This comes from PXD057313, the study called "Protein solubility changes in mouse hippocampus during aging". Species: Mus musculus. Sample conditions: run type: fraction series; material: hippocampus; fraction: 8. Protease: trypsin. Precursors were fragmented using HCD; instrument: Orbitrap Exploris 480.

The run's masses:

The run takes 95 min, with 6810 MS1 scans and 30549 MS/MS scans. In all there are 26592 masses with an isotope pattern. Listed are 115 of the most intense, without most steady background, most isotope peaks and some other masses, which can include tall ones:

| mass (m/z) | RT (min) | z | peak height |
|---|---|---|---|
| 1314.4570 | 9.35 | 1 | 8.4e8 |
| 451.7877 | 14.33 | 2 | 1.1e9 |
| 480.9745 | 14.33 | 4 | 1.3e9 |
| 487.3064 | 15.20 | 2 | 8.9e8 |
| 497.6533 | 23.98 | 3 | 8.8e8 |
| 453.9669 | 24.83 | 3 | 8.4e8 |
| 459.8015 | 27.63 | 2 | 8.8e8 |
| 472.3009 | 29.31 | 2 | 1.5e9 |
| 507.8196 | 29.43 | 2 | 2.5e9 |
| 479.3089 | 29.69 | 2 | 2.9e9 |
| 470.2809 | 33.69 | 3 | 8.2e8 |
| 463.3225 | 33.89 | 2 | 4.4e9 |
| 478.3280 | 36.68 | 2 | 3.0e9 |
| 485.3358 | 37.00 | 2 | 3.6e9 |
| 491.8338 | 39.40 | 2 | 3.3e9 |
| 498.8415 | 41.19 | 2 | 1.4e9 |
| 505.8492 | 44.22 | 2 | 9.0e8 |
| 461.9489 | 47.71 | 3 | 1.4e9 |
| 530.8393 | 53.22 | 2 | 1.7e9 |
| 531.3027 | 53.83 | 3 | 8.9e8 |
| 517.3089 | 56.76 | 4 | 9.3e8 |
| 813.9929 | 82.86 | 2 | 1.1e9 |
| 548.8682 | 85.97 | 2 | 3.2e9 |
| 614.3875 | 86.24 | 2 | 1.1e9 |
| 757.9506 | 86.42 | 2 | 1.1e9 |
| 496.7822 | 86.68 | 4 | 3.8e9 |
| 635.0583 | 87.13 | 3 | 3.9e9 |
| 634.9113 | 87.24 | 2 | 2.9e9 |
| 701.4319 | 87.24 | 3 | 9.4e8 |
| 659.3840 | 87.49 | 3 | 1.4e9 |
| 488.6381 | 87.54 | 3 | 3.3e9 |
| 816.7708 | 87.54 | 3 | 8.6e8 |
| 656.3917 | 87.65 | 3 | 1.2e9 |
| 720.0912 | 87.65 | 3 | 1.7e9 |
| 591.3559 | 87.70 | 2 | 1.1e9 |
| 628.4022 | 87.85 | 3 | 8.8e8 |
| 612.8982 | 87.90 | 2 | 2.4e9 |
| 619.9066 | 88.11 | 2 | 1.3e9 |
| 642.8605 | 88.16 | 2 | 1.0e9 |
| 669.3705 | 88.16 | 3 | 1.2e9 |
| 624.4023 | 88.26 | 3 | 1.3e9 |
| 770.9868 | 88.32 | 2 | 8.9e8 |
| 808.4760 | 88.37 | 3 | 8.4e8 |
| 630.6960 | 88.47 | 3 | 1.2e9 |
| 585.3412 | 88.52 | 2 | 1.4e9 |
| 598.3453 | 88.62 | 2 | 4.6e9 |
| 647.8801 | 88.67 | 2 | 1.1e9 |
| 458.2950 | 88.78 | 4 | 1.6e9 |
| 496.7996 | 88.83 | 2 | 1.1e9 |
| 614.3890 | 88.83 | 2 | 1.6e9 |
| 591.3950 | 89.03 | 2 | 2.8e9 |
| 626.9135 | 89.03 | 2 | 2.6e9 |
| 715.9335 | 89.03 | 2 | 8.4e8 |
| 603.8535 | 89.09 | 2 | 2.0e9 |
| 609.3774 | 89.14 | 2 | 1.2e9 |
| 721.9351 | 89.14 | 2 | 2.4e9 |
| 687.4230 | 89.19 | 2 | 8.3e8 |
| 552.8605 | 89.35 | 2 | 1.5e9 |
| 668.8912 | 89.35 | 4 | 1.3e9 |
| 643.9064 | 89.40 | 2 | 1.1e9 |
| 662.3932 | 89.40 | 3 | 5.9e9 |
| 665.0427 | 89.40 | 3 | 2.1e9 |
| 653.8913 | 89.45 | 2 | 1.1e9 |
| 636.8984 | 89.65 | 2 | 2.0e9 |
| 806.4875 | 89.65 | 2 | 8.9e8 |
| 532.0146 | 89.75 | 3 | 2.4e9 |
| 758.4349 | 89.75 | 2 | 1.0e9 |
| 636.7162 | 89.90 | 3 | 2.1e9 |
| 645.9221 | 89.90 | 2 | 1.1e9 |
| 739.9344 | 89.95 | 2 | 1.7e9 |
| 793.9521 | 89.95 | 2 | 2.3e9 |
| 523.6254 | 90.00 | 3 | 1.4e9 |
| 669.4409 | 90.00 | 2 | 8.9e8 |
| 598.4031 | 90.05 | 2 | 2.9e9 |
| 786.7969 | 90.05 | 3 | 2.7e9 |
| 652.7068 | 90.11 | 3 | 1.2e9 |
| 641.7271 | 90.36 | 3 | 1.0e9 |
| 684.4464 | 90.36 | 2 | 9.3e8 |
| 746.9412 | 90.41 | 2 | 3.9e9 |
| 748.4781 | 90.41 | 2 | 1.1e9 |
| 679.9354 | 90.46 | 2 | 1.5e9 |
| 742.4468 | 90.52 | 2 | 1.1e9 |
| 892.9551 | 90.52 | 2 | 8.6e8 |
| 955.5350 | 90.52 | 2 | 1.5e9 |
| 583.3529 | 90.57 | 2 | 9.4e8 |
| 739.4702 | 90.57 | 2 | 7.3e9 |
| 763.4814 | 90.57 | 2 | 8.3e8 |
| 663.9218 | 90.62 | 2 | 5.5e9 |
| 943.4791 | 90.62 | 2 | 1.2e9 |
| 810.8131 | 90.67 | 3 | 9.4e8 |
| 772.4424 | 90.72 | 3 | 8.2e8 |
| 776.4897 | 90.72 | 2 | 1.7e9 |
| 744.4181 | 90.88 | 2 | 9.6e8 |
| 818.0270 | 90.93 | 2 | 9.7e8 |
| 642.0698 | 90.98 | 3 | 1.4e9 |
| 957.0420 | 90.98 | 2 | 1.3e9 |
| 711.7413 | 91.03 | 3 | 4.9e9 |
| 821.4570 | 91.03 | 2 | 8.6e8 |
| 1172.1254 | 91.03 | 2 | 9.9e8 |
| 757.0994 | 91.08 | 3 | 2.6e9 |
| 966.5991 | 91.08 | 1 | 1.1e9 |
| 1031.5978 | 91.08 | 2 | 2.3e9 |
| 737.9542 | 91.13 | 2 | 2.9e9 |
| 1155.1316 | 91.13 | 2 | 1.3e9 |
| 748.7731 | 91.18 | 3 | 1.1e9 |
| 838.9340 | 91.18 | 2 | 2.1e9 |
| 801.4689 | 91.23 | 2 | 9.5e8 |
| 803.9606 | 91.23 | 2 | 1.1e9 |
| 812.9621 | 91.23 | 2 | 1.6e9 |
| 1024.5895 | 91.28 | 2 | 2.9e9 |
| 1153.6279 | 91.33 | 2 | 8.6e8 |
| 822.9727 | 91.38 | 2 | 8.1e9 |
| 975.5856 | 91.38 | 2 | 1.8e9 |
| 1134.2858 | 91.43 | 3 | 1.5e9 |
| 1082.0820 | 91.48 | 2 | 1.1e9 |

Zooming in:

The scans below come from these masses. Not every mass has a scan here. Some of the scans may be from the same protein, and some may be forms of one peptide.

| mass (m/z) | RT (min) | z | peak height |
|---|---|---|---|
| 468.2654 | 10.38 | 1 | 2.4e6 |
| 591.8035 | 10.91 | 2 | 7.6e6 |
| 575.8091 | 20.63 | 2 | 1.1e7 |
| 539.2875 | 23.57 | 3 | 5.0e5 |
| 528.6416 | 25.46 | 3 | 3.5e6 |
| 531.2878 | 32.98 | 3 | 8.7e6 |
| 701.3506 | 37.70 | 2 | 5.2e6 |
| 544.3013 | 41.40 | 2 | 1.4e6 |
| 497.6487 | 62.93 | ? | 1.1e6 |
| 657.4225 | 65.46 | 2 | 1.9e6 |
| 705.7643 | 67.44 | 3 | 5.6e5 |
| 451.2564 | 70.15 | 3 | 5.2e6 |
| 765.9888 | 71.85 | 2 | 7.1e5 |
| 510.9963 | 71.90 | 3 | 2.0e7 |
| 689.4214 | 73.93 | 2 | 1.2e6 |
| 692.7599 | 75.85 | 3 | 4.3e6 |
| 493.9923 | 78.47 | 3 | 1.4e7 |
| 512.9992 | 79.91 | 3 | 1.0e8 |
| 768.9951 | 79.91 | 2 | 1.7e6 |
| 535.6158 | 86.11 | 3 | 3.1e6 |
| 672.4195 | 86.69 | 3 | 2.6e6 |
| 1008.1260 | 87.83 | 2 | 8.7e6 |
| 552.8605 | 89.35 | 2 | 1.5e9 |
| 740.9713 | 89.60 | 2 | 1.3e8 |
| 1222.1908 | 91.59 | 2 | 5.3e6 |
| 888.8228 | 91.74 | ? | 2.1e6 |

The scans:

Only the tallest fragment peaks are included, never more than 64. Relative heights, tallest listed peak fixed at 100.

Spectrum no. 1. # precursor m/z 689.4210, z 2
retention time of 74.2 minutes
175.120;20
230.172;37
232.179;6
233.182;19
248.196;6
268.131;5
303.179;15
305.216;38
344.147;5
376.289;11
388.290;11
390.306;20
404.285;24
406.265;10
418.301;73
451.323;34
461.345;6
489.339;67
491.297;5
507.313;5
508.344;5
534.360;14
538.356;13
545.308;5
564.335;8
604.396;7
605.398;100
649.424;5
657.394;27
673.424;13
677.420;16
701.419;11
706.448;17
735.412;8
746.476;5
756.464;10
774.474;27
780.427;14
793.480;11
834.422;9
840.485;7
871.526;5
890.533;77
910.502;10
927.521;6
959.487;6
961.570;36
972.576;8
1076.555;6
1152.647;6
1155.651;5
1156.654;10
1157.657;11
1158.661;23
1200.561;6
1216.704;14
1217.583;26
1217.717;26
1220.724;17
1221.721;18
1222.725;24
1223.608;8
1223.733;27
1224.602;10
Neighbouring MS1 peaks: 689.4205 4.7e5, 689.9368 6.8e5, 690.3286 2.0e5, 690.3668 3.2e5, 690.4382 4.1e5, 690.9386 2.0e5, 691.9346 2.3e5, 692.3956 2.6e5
Fragment ions: 451.323 [y1 +K(+304.21)] | 538.356 [y2 +S] | 701.419 [y3 +Y] | 871.526 [y5 +GL] | 972.576 [y6 +T] | 406.265 [b1 +(+304.21)-T] | 507.313 [b2 +T] | 564.335 [b3 +G] | 677.420 [b4 +L] | 840.485 [b5 +Y] | 927.521 [b6 +S] | 649.424 [a4] | 305.216 [tag ion]
Possible peptides: {"(+304.21)-TTGLYSK(+304.21)": "90%"}
Source protein: Carboxypeptidase D (Cpd, O89001)
Probably mixed in: (+304.21)-LAPSTPGK(+304.21), charge 2, m/z 689.94; its peaks: 489.339 [b2] | 508.344 [y2] | 605.398 [y3] | 673.424 [b4] | 706.448 [y4] | 774.474 [b5] | 793.480 [y5] | 890.533 [y6] | 961.570 [y7]

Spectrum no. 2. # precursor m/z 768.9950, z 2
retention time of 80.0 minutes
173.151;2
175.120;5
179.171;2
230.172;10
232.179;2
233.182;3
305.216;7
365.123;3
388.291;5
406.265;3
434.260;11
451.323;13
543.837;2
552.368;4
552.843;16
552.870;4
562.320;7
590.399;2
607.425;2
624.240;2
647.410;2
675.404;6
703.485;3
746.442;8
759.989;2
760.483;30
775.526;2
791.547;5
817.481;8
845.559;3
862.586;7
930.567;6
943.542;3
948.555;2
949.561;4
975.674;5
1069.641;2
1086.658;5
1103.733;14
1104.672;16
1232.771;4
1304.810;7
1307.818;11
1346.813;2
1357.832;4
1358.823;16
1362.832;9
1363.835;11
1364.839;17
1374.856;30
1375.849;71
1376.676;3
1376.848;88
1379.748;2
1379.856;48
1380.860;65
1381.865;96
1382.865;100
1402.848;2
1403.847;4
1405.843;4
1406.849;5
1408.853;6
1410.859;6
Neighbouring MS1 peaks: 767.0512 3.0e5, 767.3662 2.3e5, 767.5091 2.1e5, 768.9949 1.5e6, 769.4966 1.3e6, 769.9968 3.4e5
Fragment ions: 451.323 [y1 +K(+304.21)] | 607.425 [y2 +R] | 791.547 [y4 +AL] | 862.586 [y5 +A] | 975.674 [y6 +L] | 1103.733 [y7 +Q] | 552.368 [y7^2] | 434.260 [b1 +(+304.21)-E] | 562.320 [b2 +Q] | 675.404 [b3 +L] | 746.442 [b4 +A] | 817.481 [b5 +A] | 930.567 [b6 +L] | 1086.658 [b7 +R] | 543.837 [b7^2] | 590.399 [y2-NH3] | 703.485 [y3-NH3] | 845.559 [y5-NH3] | 1069.641 [b7-NH3] | 406.265 [a1] | 647.410 [a3] | 759.989 [p-H2O^2] | 760.483 [p-NH3^2] | 305.216 [tag ion] | 552.870 [y7^2 iso1]
Possible peptides: {"(+304.21)-EQLAALRK(+304.21)": "99%"}
Source protein: ATPase inhibitor, mitochondrial (Atp5if1, O35143)

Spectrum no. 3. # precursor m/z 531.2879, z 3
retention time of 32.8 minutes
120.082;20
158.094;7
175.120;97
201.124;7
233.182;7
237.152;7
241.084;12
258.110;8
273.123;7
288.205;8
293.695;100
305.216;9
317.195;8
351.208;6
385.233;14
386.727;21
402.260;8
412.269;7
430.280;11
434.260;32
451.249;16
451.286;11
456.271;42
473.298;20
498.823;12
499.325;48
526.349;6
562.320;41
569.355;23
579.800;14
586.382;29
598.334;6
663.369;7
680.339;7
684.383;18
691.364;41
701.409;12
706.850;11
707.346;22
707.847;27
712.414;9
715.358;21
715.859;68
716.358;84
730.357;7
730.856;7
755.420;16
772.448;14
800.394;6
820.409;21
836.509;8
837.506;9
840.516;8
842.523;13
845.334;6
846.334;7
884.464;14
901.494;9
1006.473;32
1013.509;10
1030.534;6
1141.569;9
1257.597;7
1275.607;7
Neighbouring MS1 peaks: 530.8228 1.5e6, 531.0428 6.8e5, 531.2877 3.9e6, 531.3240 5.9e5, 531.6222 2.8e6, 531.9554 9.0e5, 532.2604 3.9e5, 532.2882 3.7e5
Fragment ions: 175.120 [y1 +R] | 402.260 [y3 +AR] | 473.298 [y4 +A] | 237.152 [y4^2] | 586.382 [y5 +I] | 293.695 [y5^2] | 701.409 [y6 +D] | 351.208 [y6^2] | 772.448 [y7 +A] | 386.727 [y7^2] | 901.494 [y8 +E] | 451.249 [y8^2] | 1030.534 [y9 +E] | 579.800 [y10^2 +Q] | 434.260 [b1 +(+304.21)-E] | 562.320 [b2 +Q] | 691.364 [b3 +E] | 820.409 [b4 +E] | 1006.473 [b6 +AD] | 158.094 [y1-NH3] | 385.233 [y3-NH3] | 456.271 [y4-NH3] | 569.355 [y5-NH3] | 684.383 [y6-NH3] | 755.420 [y7-NH3] | 884.464 [y8-NH3] | 1013.509 [y9-NH3] | 1141.569 [y10-NH3] | 663.369 [a3] | 258.110 [int. QE] | 412.269 [int. IAAR] | 305.216 [tag ion]
Possible peptides: {"(+304.21)-EQEEADIAARR": "99%"}
Source protein: Sorbin and SH3 domain-containing protein 1 (Sorbs1, Q62417)

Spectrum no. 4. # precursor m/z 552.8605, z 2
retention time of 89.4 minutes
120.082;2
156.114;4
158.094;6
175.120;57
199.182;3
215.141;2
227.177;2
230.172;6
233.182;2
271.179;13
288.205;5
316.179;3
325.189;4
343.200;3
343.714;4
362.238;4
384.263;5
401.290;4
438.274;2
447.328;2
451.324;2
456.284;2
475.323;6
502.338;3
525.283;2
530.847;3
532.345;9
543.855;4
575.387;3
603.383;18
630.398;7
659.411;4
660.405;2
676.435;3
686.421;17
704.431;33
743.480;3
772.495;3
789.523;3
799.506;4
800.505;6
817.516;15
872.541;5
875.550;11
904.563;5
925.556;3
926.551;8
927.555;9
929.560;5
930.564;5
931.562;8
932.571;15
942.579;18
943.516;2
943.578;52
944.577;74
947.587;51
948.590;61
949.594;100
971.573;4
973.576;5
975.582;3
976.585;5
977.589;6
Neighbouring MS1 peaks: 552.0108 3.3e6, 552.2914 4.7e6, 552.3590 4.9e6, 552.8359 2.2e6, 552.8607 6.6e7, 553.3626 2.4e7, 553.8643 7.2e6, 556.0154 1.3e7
Fragment ions: 175.120 [y1 +R] | 288.205 [y2 +L] | 401.290 [y3 +L] | 502.338 [y4 +T] | 630.398 [y6 +GA] | 743.480 [y7 +L] | 362.238 [b1 +(+304.21)-G] | 475.323 [b2 +L] | 532.345 [b3 +G] | 603.383 [b4 +A] | 704.431 [b5 +T] | 817.516 [b6 +L] | 158.094 [y1-NH3] | 271.179 [y2-NH3] | 384.263 [y3-NH3] | 686.421 [b5-H2O] | 799.506 [b6-H2O] | 447.328 [a2] | 575.387 [a4] | 676.435 [a5] | 789.523 [a6] | 543.855 [p-H2O^2] | 343.200 [int. LGAT]
Possible peptides: {"(+304.21)-GLGATLLR": "99%"}
Source protein: Mitochondrial glutamate carrier 1 (Slc25a22, Q9D6M3) (or a close relative)

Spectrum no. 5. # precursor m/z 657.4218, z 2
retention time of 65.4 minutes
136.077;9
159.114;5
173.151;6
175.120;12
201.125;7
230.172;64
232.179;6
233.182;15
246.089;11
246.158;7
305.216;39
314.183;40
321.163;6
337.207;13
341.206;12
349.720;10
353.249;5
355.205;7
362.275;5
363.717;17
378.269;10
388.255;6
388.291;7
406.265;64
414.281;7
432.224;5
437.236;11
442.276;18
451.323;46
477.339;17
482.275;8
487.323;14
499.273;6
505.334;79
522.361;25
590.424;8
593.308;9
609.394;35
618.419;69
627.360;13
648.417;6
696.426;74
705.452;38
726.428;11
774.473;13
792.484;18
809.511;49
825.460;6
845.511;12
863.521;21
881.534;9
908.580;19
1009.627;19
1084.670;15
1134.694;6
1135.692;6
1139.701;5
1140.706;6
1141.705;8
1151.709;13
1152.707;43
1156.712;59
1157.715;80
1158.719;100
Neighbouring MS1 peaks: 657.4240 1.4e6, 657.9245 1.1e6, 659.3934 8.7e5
Fragment ions: 451.323 [y1 +K(+304.21)] | 522.361 [y2 +A] | 609.394 [y3 +S] | 696.426 [y4 +S] | 809.511 [y5 +I] | 908.580 [y6 +V] | 406.265 [b1 +(+304.21)-T] | 505.334 [b2 +V] | 618.419 [b3 +I] | 705.452 [b4 +S] | 792.484 [b5 +S] | 863.521 [b6 +A] | 487.323 [b2-H2O] | 774.473 [b5-H2O] | 845.511 [b6-H2O] | 378.269 [a1] | 477.339 [a2] | 590.424 [a3] | 648.417 [p-H2O^2] | 201.125 [int. IS] | 305.216 [tag ion]
Possible peptides: {"(+304.21)-TVISSAK(+304.21)": "99%"}
Source protein: E3 ubiquitin-protein ligase RNF181 (Rnf181, Q9CY62)

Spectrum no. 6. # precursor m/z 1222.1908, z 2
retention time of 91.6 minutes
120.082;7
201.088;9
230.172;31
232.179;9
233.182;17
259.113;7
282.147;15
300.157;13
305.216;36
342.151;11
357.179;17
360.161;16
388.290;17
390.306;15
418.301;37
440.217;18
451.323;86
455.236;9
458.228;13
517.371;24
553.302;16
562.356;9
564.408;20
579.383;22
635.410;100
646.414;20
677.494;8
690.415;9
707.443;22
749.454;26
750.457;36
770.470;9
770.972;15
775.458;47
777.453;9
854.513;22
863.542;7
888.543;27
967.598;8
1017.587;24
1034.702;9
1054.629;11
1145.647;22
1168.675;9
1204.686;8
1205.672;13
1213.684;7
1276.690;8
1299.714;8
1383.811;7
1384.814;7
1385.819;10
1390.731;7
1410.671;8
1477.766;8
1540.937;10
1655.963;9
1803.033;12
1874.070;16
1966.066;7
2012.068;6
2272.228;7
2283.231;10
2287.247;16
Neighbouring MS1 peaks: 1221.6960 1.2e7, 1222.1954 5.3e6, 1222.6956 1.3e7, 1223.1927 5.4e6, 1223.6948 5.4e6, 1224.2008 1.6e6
Fragment ions: 451.323 [y1 +K(+304.21)] | 564.408 [y2 +I] | 677.494 [y3 +I] | 1034.702 [y6 +PFL] | 770.470 [y10^2] | 201.088 [b2 +(+42.01)-AS] | 300.157 [b3 +V] | 357.179 [b4 +G] | 458.228 [b5 +T] | 282.147 [b3-H2O] | 440.217 [b5-H2O] | 553.302 [b6-H2O] | 1213.684 [p-NH3^2] | 120.082 [imm(F)] | 305.216 [tag ion] | 770.972 [y10^2 iso1]
Possible peptides: {"(+42.01)-ASVGTLAFDEYGRPFLIIK(+304.21)": "99%"}
Source protein: T-complex protein 1 subunit epsilon (Cct5, P80316)

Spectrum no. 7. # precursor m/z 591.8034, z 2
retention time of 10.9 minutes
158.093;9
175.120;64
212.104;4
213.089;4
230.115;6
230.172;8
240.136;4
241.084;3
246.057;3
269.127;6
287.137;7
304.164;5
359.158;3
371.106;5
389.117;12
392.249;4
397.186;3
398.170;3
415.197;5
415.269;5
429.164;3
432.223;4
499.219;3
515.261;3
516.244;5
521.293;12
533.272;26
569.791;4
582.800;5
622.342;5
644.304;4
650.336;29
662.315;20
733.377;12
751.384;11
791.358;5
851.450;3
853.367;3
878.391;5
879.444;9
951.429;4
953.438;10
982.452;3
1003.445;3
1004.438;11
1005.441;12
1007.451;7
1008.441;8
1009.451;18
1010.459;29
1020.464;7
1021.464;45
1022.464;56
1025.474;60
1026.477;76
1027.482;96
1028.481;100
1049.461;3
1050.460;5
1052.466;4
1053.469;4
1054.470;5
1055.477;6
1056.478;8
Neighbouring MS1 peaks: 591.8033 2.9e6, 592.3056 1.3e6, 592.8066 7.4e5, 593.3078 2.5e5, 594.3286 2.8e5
Fragment ions: 175.120 [y1 +R] | 304.164 [y2 +E] | 432.223 [y3 +Q] | 533.272 [y4 +T] | 662.315 [y5 +E] | 791.358 [y6 +E] | 392.249 [b1 +(+304.21)-S] | 521.293 [b2 +E] | 650.336 [b3 +E] | 751.384 [b4 +T] | 879.444 [b5 +Q] | 158.093 [y1-NH3] | 287.137 [y2-NH3] | 415.197 [y3-NH3] | 515.261 [y4-H2O] | 516.244 [y4-NH3] | 644.304 [y5-H2O] | 733.377 [b4-H2O] | 622.342 [a3] | 851.450 [a5] | 582.800 [p-H2O^2] | 359.158 [int. ETQ]
Possible peptides: {"(+304.21)-SEETQER": "99%"}
Source protein: Eukaryotic translation initiation factor 4B (Eif4b, Q8BGD9)

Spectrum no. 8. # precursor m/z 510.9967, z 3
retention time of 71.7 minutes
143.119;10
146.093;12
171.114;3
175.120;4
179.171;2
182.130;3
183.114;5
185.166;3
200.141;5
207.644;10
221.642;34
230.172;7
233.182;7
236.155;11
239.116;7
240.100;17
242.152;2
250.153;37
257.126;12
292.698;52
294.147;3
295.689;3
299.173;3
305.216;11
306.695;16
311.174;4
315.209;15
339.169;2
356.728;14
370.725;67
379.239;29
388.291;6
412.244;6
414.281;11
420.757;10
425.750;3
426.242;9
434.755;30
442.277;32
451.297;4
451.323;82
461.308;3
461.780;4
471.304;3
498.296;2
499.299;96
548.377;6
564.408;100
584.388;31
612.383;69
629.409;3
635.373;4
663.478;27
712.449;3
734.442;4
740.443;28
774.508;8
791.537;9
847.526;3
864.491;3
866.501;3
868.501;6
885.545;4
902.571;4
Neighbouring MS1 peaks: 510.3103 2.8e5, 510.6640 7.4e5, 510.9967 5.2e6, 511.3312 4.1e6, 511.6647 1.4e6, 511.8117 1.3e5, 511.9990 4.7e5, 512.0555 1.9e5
Fragment ions: 451.323 [y1 +K(+304.21)] | 564.408 [y2 +L] | 663.478 [y3 +V] | 791.537 [y4 +Q] | 442.277 [b1 +(+304.21)-H] | 221.642 [b1^2] | 499.299 [b2 +G] | 250.153 [b2^2] | 612.383 [b3 +I] | 306.695 [b3^2] | 740.443 [b4 +Q] | 370.725 [b4^2] | 868.501 [b5 +Q] | 434.755 [b5^2] | 774.508 [y4-NH3] | 902.571 [y5-NH3] | 425.750 [b5-H2O^2] | 426.242 [b5-NH3^2] | 414.281 [a1] | 471.304 [a2] | 584.388 [a3] | 712.449 [a4] | 143.119 [int. GI-CO] | 171.114 [int. GI] | 242.152 [int. IQ] | 257.126 [int. QQ] | 299.173 [int. GIQ] | 305.216 [tag ion]
Possible peptides: {"(+304.21)-HGIQQVLK(+304.21)": "99%"}
Source protein: cAMP-dependent protein kinase type I-beta regulatory subunit (Prkar1b, P12849)

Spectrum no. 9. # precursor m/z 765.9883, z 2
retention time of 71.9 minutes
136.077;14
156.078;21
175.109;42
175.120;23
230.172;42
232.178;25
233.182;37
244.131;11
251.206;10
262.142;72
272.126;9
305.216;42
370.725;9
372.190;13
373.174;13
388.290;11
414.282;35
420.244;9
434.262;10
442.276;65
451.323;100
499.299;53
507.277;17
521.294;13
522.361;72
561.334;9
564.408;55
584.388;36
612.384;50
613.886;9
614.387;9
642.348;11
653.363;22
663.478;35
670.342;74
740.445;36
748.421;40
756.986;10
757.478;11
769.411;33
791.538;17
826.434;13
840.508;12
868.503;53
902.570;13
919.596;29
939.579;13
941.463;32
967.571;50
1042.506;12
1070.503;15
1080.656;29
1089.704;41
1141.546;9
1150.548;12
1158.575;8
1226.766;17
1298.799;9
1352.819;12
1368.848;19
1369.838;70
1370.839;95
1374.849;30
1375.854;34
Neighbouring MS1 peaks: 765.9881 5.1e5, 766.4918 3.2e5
The same neutral mass as scan 8, at another charge and at about the same time. The peaks in common include scan 8's b3, b4, b4^2, b5, y1, y2, y3 and y4.
Fragment ions: 451.323 [y1 +K(+304.21)] | 564.408 [y2 +L] | 663.478 [y3 +V] | 791.538 [y4 +Q] | 919.596 [y5 +Q] | 1089.704 [y7 +GI] | 442.276 [b1 +(+304.21)-H] | 499.299 [b2 +G] | 612.384 [b3 +I] | 740.445 [b4 +Q] | 370.725 [b4^2] | 868.503 [b5 +Q] | 967.571 [b6 +V] | 1080.656 [b7 +L] | 902.570 [y5-NH3] | 414.282 [a1] | 584.388 [a3] | 840.508 [a5] | 939.579 [a6] | 756.986 [p-H2O^2] | 757.478 [p-NH3^2] | 305.216 [tag ion]
Possible peptides: {"(+304.21)-HGIQQVLK(+304.21)": "99%"}
Source protein: cAMP-dependent protein kinase type I-beta regulatory subunit (Prkar1b, P12849)

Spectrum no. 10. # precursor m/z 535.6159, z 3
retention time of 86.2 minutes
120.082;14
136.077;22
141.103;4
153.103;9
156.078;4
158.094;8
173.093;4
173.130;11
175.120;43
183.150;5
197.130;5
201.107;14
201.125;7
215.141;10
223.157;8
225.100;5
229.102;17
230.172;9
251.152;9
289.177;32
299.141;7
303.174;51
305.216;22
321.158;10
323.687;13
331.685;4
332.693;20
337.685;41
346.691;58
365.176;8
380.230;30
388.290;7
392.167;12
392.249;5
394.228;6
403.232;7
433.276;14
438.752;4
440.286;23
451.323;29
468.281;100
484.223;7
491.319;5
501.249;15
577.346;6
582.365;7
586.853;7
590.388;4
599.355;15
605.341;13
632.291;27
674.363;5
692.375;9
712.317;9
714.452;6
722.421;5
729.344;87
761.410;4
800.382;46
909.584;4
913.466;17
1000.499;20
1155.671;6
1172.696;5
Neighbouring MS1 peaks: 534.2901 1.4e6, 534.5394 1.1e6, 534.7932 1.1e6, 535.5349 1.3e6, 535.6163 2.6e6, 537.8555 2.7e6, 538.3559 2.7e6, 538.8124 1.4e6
Fragment ions: 175.120 [y1 +R] | 501.249 [y3 +YY] | 632.291 [y4 +M] | 729.344 [y5 +P] | 365.176 [y5^2] | 800.382 [y6 +A] | 913.466 [y7 +L] | 1000.499 [y8 +S] | 468.281 [b1 +(+304.21)-Y] | 605.341 [b2 +H] | 303.174 [b2^2] | 692.375 [b3 +S] | 346.691 [b3^2] | 403.232 [b4^2 +L] | 438.752 [b5^2 +A] | 158.094 [y1-NH3] | 321.158 [y2-NH3] | 484.223 [y3-NH3] | 712.317 [y5-NH3] | 674.363 [b3-H2O] | 337.685 [b3-H2O^2] | 394.228 [b4-H2O^2] | 440.286 [a1] | 577.346 [a2] | 173.130 [int. SL-CO] | 201.107 [int. PM-CO] | 201.125 [int. SL] | 225.100 [int. HS] | 229.102 [int. PM] | 392.167 [int. PMY] | 136.077 [imm(Y)] | 305.216 [tag ion]
Possible peptides: {"(+304.21)-YHSLAPMYYR": "99%"}
Source protein: Ras-related protein Rab-5A (Rab5a, Q9CQD1) (or a close relative)

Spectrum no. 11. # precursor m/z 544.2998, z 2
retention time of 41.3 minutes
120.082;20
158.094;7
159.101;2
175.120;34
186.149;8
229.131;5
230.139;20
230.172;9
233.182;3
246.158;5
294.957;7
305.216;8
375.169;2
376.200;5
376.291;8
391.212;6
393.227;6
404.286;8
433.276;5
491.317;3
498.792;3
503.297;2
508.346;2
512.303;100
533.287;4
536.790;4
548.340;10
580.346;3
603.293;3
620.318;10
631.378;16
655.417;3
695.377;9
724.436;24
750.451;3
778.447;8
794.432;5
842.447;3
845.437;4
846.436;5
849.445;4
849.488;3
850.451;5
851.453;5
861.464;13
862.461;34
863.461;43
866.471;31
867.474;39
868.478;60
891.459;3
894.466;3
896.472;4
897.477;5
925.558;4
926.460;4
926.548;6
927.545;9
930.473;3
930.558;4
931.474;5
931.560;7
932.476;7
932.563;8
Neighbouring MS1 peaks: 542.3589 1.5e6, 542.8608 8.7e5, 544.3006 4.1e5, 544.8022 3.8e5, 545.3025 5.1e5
Fragment ions: 175.120 [y1 +R] | 246.158 [y2 +A] | 393.227 [y3 +F] | 404.286 [b1 +(+304.21)-V] | 491.317 [b2 +S] | 548.340 [b3 +G] | 695.377 [b4 +M(+15.99)] | 842.447 [b5 +F] | 158.094 [y1-NH3] | 229.131 [y2-NH3] | 376.200 [y3-NH3] | 533.287 [y5-CH4SO] | 620.318 [y6-CH4SO] | 631.378 [b4-CH4SO] | 778.447 [b5-CH4SO] | 849.488 [b6-CH4SO] | 376.291 [a1] | 512.303 [p-CH4SO^2] | 120.082 [imm(F)] | 305.216 [tag ion]
Possible peptides: {"(+304.21)-VSGM(+15.99)FAR": "99%"}
Source protein: Vesicular inhibitory amino acid transporter (Slc32a1, O35633)

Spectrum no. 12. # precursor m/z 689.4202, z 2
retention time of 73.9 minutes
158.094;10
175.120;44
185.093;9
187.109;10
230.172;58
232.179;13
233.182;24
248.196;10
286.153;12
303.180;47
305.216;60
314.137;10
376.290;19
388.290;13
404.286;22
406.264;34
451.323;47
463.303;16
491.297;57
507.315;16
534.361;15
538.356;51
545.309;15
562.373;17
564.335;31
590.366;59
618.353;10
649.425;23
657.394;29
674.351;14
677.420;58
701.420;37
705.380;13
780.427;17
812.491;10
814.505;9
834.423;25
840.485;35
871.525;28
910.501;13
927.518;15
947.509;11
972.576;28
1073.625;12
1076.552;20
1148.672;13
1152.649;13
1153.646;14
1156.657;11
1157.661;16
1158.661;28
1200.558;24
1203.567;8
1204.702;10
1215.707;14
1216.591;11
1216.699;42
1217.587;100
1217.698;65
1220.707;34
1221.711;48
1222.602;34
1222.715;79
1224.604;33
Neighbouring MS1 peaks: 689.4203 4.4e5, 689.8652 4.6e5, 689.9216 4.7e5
The same precursor as scan 1 and at about the same time. The peaks in common include that scan's b4, b5, b6, y1, y2, y3, y5 and y6.
Fragment ions: 451.323 [y1 +K(+304.21)] | 538.356 [y2 +S] | 701.420 [y3 +Y] | 814.505 [y4 +L] | 871.525 [y5 +G] | 972.576 [y6 +T] | 406.264 [b1 +(+304.21)-T] | 507.315 [b2 +T] | 564.335 [b3 +G] | 677.420 [b4 +L] | 840.485 [b5 +Y] | 927.518 [b6 +S] | 649.425 [a4] | 812.491 [a5] | 305.216 [tag ion]
Possible peptides: {"(+304.21)-TTGLYSK(+304.21)": "99%"}
Source protein: Carboxypeptidase D (Cpd, O89001)

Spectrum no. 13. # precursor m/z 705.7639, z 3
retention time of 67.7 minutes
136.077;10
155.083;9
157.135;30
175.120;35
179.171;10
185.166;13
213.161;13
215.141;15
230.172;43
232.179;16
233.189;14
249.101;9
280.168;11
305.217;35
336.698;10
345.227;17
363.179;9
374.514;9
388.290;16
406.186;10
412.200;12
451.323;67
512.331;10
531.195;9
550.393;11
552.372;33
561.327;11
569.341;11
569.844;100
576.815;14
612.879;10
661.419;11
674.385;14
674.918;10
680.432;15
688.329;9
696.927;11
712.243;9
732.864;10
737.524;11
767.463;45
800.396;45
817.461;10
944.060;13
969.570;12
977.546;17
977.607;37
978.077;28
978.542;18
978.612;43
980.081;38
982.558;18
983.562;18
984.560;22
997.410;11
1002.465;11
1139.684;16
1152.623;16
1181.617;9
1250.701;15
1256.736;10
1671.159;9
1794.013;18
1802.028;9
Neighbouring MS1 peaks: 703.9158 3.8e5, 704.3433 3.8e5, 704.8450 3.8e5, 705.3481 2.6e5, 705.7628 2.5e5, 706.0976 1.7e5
Fragment ions: 451.323 [y1 +K(+304.21)] | 552.372 [y2 +T] | 680.432 [y3 +Q] | 767.463 [y4 +S] | 977.607 [y6 +PI] | 1250.701 [y9 +GTD] | 737.524 [b1 +(+304.21)-K(+304.21)] | 512.331 [b4^2 +QGT] | 569.844 [b5^2 +D] | 674.918 [b7^2 +PI] | 561.327 [b5-NH3^2] | 305.217 [tag ion] | 978.612 [y6 iso1]
Possible peptides: {"(+304.21)-K(+304.21)QGTDPISQTK(+304.21)": "99%"}
Source protein: Kinesin light chain 4 (Klc4, Q9DBS5)

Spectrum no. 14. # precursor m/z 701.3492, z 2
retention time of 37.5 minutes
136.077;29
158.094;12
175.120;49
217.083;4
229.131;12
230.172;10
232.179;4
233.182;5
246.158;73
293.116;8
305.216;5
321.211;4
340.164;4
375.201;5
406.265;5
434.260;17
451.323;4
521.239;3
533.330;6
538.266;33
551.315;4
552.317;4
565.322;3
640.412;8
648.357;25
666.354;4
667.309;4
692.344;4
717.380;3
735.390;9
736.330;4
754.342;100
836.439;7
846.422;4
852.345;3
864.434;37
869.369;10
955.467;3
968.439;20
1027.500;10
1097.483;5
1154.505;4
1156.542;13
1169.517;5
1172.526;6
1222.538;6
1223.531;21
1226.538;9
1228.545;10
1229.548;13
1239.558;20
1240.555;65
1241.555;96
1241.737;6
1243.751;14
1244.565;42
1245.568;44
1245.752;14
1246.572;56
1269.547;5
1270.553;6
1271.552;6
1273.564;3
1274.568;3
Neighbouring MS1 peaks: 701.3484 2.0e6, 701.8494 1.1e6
Fragment ions: 175.120 [y1 +R] | 246.158 [y2 +A] | 375.201 [y3 +E] | 538.266 [y4 +Y] | 667.309 [y5 +E] | 754.342 [y6 +S] | 869.369 [y7 +D] | 968.439 [y8 +V] | 434.260 [b1 +(+304.21)-E] | 533.330 [b2 +V] | 648.357 [b3 +D] | 735.390 [b4 +S] | 864.434 [b5 +E] | 1027.500 [b6 +Y] | 1156.542 [b7 +E] | 158.094 [y1-NH3] | 229.131 [y2-NH3] | 521.239 [y4-NH3] | 736.330 [y6-H2O] | 852.345 [y7-NH3] | 717.380 [b4-H2O] | 846.422 [b5-H2O] | 406.265 [a1] | 836.439 [a5] | 692.344 [p-H2O^2] | 217.083 [int. SE] | 293.116 [int. EY] | 136.077 [imm(Y)] | 305.216 [tag ion]
Possible peptides: {"(+304.21)-EVDSEYEAR": "99%"}
Source protein: ADP-ribosylation factor GTPase-activating protein 2 (Arfgap2, Q99K28)

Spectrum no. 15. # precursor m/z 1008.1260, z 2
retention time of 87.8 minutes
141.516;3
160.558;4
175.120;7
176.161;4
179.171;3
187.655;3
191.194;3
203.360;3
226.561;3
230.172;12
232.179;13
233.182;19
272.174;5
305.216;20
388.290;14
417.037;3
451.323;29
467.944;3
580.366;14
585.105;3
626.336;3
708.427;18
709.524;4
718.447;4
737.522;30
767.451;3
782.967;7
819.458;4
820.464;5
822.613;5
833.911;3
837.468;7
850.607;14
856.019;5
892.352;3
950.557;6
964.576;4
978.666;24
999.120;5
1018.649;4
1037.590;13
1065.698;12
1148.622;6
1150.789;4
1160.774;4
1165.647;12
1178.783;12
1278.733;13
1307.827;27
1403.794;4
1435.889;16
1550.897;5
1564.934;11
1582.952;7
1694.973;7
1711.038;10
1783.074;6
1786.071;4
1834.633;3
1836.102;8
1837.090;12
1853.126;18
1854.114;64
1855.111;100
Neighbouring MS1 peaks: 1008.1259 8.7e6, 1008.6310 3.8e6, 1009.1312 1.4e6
Fragment ions: 451.323 [y1 +K(+304.21)] | 580.366 [y2 +E] | 708.427 [y3 +Q] | 837.468 [y4 +E] | 950.557 [y5 +L] | 1037.590 [y6 +S] | 1165.647 [y7 +Q] | 1278.733 [y8 +L] | 737.522 [b1 +(+304.21)-K(+304.21)] | 850.607 [b2 +L] | 978.666 [b3 +Q] | 1065.698 [b4 +S] | 1178.783 [b5 +L] | 1307.827 [b6 +E] | 1435.889 [b7 +Q] | 718.447 [b7^2] | 1564.934 [b8 +E] | 782.967 [b8^2] | 819.458 [y4-H2O] | 1148.622 [y7-NH3] | 1160.774 [b5-H2O] | 709.524 [a1] | 822.613 [a2] | 1150.789 [a5] | 999.120 [p-H2O^2] | 305.216 [tag ion]
Possible peptides: {"(+304.21)-K(+304.21)LQSLEQEK(+304.21)": "99%"}
Source protein: Neurabin-2 (Ppp1r9b, Q6R891)

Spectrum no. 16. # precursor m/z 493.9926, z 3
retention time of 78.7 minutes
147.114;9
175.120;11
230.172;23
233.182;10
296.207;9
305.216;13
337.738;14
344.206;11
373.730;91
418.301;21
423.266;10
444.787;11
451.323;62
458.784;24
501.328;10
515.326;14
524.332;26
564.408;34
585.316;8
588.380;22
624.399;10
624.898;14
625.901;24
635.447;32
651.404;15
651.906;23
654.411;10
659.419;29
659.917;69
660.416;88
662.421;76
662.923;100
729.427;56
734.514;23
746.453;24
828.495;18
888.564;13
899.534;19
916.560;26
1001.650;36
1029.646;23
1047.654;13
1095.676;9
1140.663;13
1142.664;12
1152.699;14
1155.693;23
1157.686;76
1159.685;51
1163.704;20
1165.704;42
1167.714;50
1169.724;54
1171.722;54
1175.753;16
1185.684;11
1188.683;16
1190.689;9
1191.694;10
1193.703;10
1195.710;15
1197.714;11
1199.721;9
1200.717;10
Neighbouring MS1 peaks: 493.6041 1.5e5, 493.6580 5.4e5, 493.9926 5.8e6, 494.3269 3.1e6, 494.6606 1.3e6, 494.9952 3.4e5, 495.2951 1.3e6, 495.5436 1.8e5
Fragment ions: 451.323 [y1 +K(+304.21)] | 564.408 [y2 +I] | 635.447 [y3 +A] | 734.514 [y4 +V] | 418.301 [b1 +(+304.21)-L] | 746.453 [b4 +RGD] | 373.730 [b4^2] | 423.266 [b5^2 +V] | 916.560 [b6 +A] | 458.784 [b6^2] | 1029.646 [b7 +I] | 515.326 [b7^2] | 729.427 [b4-NH3] | 828.495 [b5-NH3] | 899.534 [b6-NH3] | 888.564 [a6] | 1001.650 [a7] | 305.216 [tag ion]
Possible peptides: {"(+304.21)-LRGDVAIK(+304.21)": "75%", "something else": "25%"}
Source protein: Arfaptin-2 (Arfip2, Q8K221), if the peptide is right

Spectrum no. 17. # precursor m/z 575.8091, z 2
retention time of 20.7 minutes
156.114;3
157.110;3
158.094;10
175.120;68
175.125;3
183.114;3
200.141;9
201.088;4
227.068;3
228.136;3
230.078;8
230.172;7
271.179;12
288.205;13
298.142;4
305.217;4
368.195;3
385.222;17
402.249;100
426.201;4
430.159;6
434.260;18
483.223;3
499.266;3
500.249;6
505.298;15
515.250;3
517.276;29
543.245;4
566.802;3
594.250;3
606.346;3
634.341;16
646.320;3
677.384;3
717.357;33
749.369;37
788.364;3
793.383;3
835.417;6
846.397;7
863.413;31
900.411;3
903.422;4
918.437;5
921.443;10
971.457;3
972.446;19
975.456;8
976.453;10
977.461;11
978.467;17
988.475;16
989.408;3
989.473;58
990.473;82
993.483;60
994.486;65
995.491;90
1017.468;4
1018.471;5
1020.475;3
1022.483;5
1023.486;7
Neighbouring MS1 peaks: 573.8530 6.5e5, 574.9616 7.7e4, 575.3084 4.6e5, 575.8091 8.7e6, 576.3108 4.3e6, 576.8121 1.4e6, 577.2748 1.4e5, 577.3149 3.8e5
Fragment ions: 175.120 [y1 +R] | 288.205 [y2 +L] | 402.249 [y3 +N] | 517.276 [y4 +D] | 646.320 [y5 +E] | 717.357 [y6 +A] | 434.260 [b1 +(+304.21)-E] | 505.298 [b2 +A] | 634.341 [b3 +E] | 749.369 [b4 +D] | 863.413 [b5 +N] | 157.110 [y1-H2O] | 158.094 [y1-NH3] | 271.179 [y2-NH3] | 385.222 [y3-NH3] | 499.266 [y4-H2O] | 500.249 [y4-NH3] | 606.346 [a3] | 835.417 [a5] | 566.802 [p-H2O^2] | 200.141 [int. NL-CO] | 201.088 [int. AE] | 228.136 [int. NL] | 230.078 [int. DN] | 430.159 [int. AEDN] | 305.217 [tag ion]
Possible peptides: {"(+304.21)-EAEDNLR": "80%", "(+304.21)-EAEDNIR": "20%"}
The I/L forms fit the peaks equally well.
Source protein: Asparagine--tRNA ligase, cytoplasmic (Nars1, Q8BP47) (or a close relative)

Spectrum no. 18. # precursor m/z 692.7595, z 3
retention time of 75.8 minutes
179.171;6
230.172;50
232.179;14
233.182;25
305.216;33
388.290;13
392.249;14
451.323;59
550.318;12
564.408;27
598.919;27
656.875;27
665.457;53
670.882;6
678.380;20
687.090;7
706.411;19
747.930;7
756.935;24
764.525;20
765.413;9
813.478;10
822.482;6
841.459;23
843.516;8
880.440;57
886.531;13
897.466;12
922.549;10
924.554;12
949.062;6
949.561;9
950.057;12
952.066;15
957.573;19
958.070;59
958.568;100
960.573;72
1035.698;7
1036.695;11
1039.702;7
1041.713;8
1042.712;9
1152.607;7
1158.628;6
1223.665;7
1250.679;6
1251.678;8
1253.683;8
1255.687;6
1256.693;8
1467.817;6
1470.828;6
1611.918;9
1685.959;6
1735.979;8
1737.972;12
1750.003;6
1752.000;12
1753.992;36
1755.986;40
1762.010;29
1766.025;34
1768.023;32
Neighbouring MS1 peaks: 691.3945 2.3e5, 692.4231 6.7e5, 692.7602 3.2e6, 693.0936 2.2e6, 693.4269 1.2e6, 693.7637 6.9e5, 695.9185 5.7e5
Fragment ions: 451.323 [y1 +K(+304.21)] | 564.408 [y2 +L] | 665.457 [y3 +T] | 764.525 [y4 +V] | 598.919 [y5^2 +K(+304.21)] | 392.249 [b1 +(+304.21)-S] | 550.318 [b3 +GT] | 678.380 [b4 +Q] | 765.413 [b5 +S] | 880.440 [b6 +D] | 656.875 [b7^2 +K(+304.21)] | 706.411 [b8^2 +V] | 756.935 [b9^2 +T] | 813.478 [b10^2 +L] | 747.930 [b9-H2O^2] | 687.090 [p-NH3^3] | 305.216 [tag ion]
Possible peptides: {"(+304.21)-SGTQSDK(+304.21)VTLK(+304.21)": "99%"}
Source protein: Vigilin (Hdlbp, Q8VDJ3)

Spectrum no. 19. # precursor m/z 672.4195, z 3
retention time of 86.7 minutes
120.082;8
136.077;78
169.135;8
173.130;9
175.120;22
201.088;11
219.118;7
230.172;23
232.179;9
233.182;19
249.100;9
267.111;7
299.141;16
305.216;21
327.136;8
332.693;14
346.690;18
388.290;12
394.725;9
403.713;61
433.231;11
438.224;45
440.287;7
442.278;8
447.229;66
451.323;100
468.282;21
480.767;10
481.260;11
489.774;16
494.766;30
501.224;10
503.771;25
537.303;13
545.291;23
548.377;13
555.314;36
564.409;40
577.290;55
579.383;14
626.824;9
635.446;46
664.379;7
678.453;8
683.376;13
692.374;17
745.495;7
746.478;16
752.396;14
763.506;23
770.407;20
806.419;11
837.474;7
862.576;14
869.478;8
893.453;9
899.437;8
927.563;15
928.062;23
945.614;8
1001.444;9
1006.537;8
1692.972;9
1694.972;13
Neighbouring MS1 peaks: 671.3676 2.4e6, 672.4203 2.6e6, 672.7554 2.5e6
Fragment ions: 451.323 [y1 +K(+304.21)] | 837.474 [y4 +EQE] | 305.216 [tag ion]
Possible peptides: {"(+304.21)-K(+304.21)LQSLEQEK(+304.21)": "50%", "something else": "50%"}
Source protein: Neurabin-2 (Ppp1r9b, Q6R891), if the peptide is right

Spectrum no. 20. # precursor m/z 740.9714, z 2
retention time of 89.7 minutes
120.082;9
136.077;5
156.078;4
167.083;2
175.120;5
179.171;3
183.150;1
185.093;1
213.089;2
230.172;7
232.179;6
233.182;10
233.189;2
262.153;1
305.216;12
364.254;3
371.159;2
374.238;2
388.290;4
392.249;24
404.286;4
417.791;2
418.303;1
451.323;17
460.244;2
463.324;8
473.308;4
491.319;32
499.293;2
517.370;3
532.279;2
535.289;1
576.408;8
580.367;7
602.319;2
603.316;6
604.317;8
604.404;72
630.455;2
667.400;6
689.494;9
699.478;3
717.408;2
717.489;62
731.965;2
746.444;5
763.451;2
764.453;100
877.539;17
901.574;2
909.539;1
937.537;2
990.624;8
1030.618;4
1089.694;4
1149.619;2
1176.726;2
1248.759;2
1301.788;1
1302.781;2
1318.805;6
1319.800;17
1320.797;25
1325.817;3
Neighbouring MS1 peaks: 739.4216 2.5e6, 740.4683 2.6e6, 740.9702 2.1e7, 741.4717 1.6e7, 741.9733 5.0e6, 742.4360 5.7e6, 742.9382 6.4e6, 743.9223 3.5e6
Fragment ions: 451.323 [y1 +K(+304.21)] | 580.367 [y2 +E] | 667.400 [y3 +S] | 764.453 [y4 +P] | 877.539 [y5 +L] | 990.624 [y6 +L] | 1089.694 [y7 +V] | 392.249 [b1 +(+304.21)-S] | 491.319 [b2 +V] | 604.404 [b3 +L] | 717.489 [b4 +L] | 901.574 [b6 +PS] | 1030.618 [b7 +E] | 746.444 [y4-H2O] | 473.308 [b2-H2O] | 699.478 [b4-H2O] | 364.254 [a1] | 463.324 [a2] | 576.408 [a3] | 689.494 [a4] | 731.965 [p-H2O^2] | 167.083 [int. PS-H2O] | 185.093 [int. PS] | 305.216 [tag ion]
Possible peptides: {"(+304.21)-SVLLPSEK(+304.21)": "99%"}
Source protein: Sorbin and SH3 domain-containing protein 1 (Sorbs1, Q62417)

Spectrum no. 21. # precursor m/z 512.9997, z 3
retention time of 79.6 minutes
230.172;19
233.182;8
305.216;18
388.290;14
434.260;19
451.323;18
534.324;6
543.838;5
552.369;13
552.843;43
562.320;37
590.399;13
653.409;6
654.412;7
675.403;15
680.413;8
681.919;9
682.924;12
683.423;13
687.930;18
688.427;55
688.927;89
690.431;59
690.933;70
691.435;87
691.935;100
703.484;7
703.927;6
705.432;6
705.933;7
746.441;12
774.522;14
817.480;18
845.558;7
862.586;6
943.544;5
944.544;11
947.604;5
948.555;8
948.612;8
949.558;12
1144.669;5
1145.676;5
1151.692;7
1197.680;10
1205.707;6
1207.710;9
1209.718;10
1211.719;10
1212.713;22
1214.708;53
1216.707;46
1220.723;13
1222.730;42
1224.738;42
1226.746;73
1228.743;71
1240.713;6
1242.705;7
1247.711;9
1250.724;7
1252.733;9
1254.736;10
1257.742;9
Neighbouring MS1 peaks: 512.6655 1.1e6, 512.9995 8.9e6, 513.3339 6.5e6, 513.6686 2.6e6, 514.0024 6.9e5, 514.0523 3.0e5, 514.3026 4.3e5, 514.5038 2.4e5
Same neutral mass as scan 2, in a different charge state and at about the same time. Shared peaks include that scan's b2, b3, b4, b5, b7^2, y1, y5 and y7^2.
Fragment ions: 451.323 [y1 +K(+304.21)] | 862.586 [y5] | 552.369 [y7^2 +QL] | 434.260 [b1 +(+304.21)-E] | 562.320 [b2 +Q] | 675.403 [b3 +L] | 746.441 [b4 +A] | 817.480 [b5 +A] | 543.838 [b7^2 +LR] | 590.399 [y2-NH3] | 703.484 [y3-NH3] | 774.522 [y4-NH3] | 845.558 [y5-NH3] | 534.324 [a2] | 305.216 [tag ion]
Possible peptides: {"(+304.21)-EQLAALRK(+304.21)": "90%"}
Source protein: ATPase inhibitor, mitochondrial (Atp5if1, O35143)

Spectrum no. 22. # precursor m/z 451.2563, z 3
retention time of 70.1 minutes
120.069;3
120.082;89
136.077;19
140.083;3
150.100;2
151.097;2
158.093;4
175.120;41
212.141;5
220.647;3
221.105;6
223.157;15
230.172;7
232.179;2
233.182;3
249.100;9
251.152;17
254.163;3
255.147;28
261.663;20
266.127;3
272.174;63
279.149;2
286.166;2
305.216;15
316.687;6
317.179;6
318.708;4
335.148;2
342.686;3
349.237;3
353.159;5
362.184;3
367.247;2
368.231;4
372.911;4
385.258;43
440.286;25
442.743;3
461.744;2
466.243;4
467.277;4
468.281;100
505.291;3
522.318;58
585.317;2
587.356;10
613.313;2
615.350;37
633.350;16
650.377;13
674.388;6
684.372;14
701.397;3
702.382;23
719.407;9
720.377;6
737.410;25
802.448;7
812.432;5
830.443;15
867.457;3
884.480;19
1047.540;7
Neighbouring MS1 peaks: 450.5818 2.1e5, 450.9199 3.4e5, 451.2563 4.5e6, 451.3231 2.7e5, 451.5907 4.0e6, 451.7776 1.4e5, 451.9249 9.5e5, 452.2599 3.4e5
Fragment ions: 175.120 [y1 +R] | 272.174 [y2 +P] | 385.258 [y3 +L] | 522.318 [y4 +H] | 261.663 [y4^2] | 650.377 [y5 +Q] | 737.410 [y6 +S] | 884.480 [y7 +F] | 442.743 [y7^2] | 468.281 [b1 +(+304.21)-Y] | 615.350 [b2 +F] | 702.382 [b3 +S] | 830.443 [b4 +Q] | 158.093 [y1-NH3] | 254.163 [y2-H2O] | 255.147 [y2-NH3] | 367.247 [y3-H2O] | 368.231 [y3-NH3] | 505.291 [y4-NH3] | 633.350 [y5-NH3] | 317.179 [y5-NH3^2] | 719.407 [y6-H2O] | 720.377 [y6-NH3] | 867.457 [y7-NH3] | 684.372 [b3-H2O] | 812.432 [b4-H2O] | 440.286 [a1] | 587.356 [a2] | 674.388 [a3] | 802.448 [a4] | 223.157 [int. HL-CO] | 251.152 [int. HL] | 266.127 [int. QH] | 335.148 [int. SQH-H2O] | 353.159 [int. SQH] | 466.243 [int. SQHL] | 120.082 [imm(F)] | 136.077 [imm(Y)] | 305.216 [tag ion]
Possible peptides: {"(+304.21)-YFSQHLPR": "99%"}
Source protein: F-box/LRR-repeat protein 16 (Fbxl16, A2RT62)

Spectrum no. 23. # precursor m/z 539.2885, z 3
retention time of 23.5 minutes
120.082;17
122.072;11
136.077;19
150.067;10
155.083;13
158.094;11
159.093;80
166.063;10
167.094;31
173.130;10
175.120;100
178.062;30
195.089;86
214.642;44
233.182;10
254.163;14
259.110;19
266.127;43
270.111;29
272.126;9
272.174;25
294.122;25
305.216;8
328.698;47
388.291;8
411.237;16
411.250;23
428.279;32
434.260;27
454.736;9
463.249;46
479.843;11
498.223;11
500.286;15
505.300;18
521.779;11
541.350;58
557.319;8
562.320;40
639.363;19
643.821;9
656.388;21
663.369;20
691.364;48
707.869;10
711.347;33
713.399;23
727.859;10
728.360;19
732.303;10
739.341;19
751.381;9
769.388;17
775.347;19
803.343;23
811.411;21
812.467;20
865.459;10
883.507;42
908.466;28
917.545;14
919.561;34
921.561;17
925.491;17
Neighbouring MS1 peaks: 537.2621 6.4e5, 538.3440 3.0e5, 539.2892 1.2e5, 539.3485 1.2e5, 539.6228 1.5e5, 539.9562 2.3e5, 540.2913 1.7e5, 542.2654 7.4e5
Fragment ions: 175.120 [y1 +R] | 428.279 [y3 +PR] | 214.642 [y3^2] | 557.319 [y4 +E] | 656.388 [y5 +V] | 328.698 [y5^2] | 925.491 [y8 +PGD] | 463.249 [y8^2] | 434.260 [b1 +(+304.21)-E] | 505.300 [b2 +A] | 562.320 [b3 +G] | 691.364 [b4 +E] | 158.094 [y1-NH3] | 411.250 [y3-NH3] | 639.363 [y5-NH3] | 811.411 [y7-NH3] | 908.466 [y8-NH3] | 454.736 [y8-NH3^2] | 663.369 [a4] | 270.111 [int. PGD] | 272.126 [int. GDV] | 498.223 [int. PGDVE] | 305.216 [tag ion]
Possible peptides: {"(+304.21)-EAGEPGDVEPRR": "99%"}
Source protein: Ras GTPase-activating protein-binding protein 1 (G3bp1, P97855)

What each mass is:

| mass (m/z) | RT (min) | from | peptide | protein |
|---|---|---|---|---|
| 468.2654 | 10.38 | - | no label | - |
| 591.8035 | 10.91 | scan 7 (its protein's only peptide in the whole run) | (+304.21)-SEETQER | Eif4b (rests on one peptide) |
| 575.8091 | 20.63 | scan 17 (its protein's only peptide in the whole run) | (+304.21)-EAEDNLR (I or L uncertain) | Nars1 (or a close relative) (rests on one peptide) |
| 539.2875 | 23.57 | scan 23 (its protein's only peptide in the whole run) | (+304.21)-EAGEPGDVEPRR | G3bp1 (rests on one peptide) |
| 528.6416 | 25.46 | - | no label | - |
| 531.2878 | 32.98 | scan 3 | (+304.21)-EQEEADIAARR | Sorbs1 |
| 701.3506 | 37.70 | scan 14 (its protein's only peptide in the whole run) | (+304.21)-EVDSEYEAR | Arfgap2 (rests on one peptide) |
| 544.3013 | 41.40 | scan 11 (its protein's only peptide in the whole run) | (+304.21)-VSGM(+15.99)FAR | Slc32a1 (rests on one peptide) |
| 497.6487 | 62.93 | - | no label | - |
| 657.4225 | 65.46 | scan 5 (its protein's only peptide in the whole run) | (+304.21)-TVISSAK(+304.21) | Rnf181 (rests on one peptide) |
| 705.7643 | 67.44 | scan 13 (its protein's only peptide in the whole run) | (+304.21)-K(+304.21)QGTDPISQTK(+304.21) | Klc4 (rests on one peptide) |
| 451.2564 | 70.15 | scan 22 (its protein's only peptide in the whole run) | (+304.21)-YFSQHLPR | Fbxl16 (rests on one peptide) |
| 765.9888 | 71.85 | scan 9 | (+304.21)-HGIQQVLK(+304.21) | Prkar1b |
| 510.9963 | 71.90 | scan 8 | (+304.21)-HGIQQVLK(+304.21) | Prkar1b |
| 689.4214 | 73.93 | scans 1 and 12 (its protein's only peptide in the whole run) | (+304.21)-TTGLYSK(+304.21) | Cpd (rests on one peptide) |
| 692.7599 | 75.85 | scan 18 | (+304.21)-SGTQSDK(+304.21)VTLK(+304.21) | Hdlbp |
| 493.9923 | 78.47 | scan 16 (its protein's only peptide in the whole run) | (+304.21)-LRGDVAIK(+304.21) (uncertain) | Arfip2, if the peptide is right (rests on one peptide) |
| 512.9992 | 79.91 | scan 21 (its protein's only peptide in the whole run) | (+304.21)-EQLAALRK(+304.21) | Atp5if1 (rests on one peptide) |
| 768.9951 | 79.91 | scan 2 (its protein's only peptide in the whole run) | (+304.21)-EQLAALRK(+304.21) | Atp5if1 (rests on one peptide) |
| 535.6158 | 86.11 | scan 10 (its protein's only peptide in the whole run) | (+304.21)-YHSLAPMYYR | Rab5a (or a close relative) (rests on one peptide) |
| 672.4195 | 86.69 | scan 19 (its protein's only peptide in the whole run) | (+304.21)-K(+304.21)LQSLEQEK(+304.21) (only a guess) | Ppp1r9b, if the peptide is right (rests on one peptide) |
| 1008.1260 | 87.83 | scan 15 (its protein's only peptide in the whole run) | (+304.21)-K(+304.21)LQSLEQEK(+304.21) | Ppp1r9b (rests on one peptide) |
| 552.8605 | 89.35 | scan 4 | (+304.21)-GLGATLLR | Slc25a22 (or a close relative) |
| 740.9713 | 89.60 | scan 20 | (+304.21)-SVLLPSEK(+304.21) | Sorbs1 |
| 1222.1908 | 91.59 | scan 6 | (+42.01)-ASVGTLAFDEYGRPFLIIK(+304.21) | Cct5 |
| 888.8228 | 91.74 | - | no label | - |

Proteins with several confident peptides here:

- Scans 3 and 20: 2 peptides of Sorbin and SH3 domain-containing protein 1 (Sorbs1, Q62417). These scans cover residues 544-551 and 1006-1016 of its 1290 residues.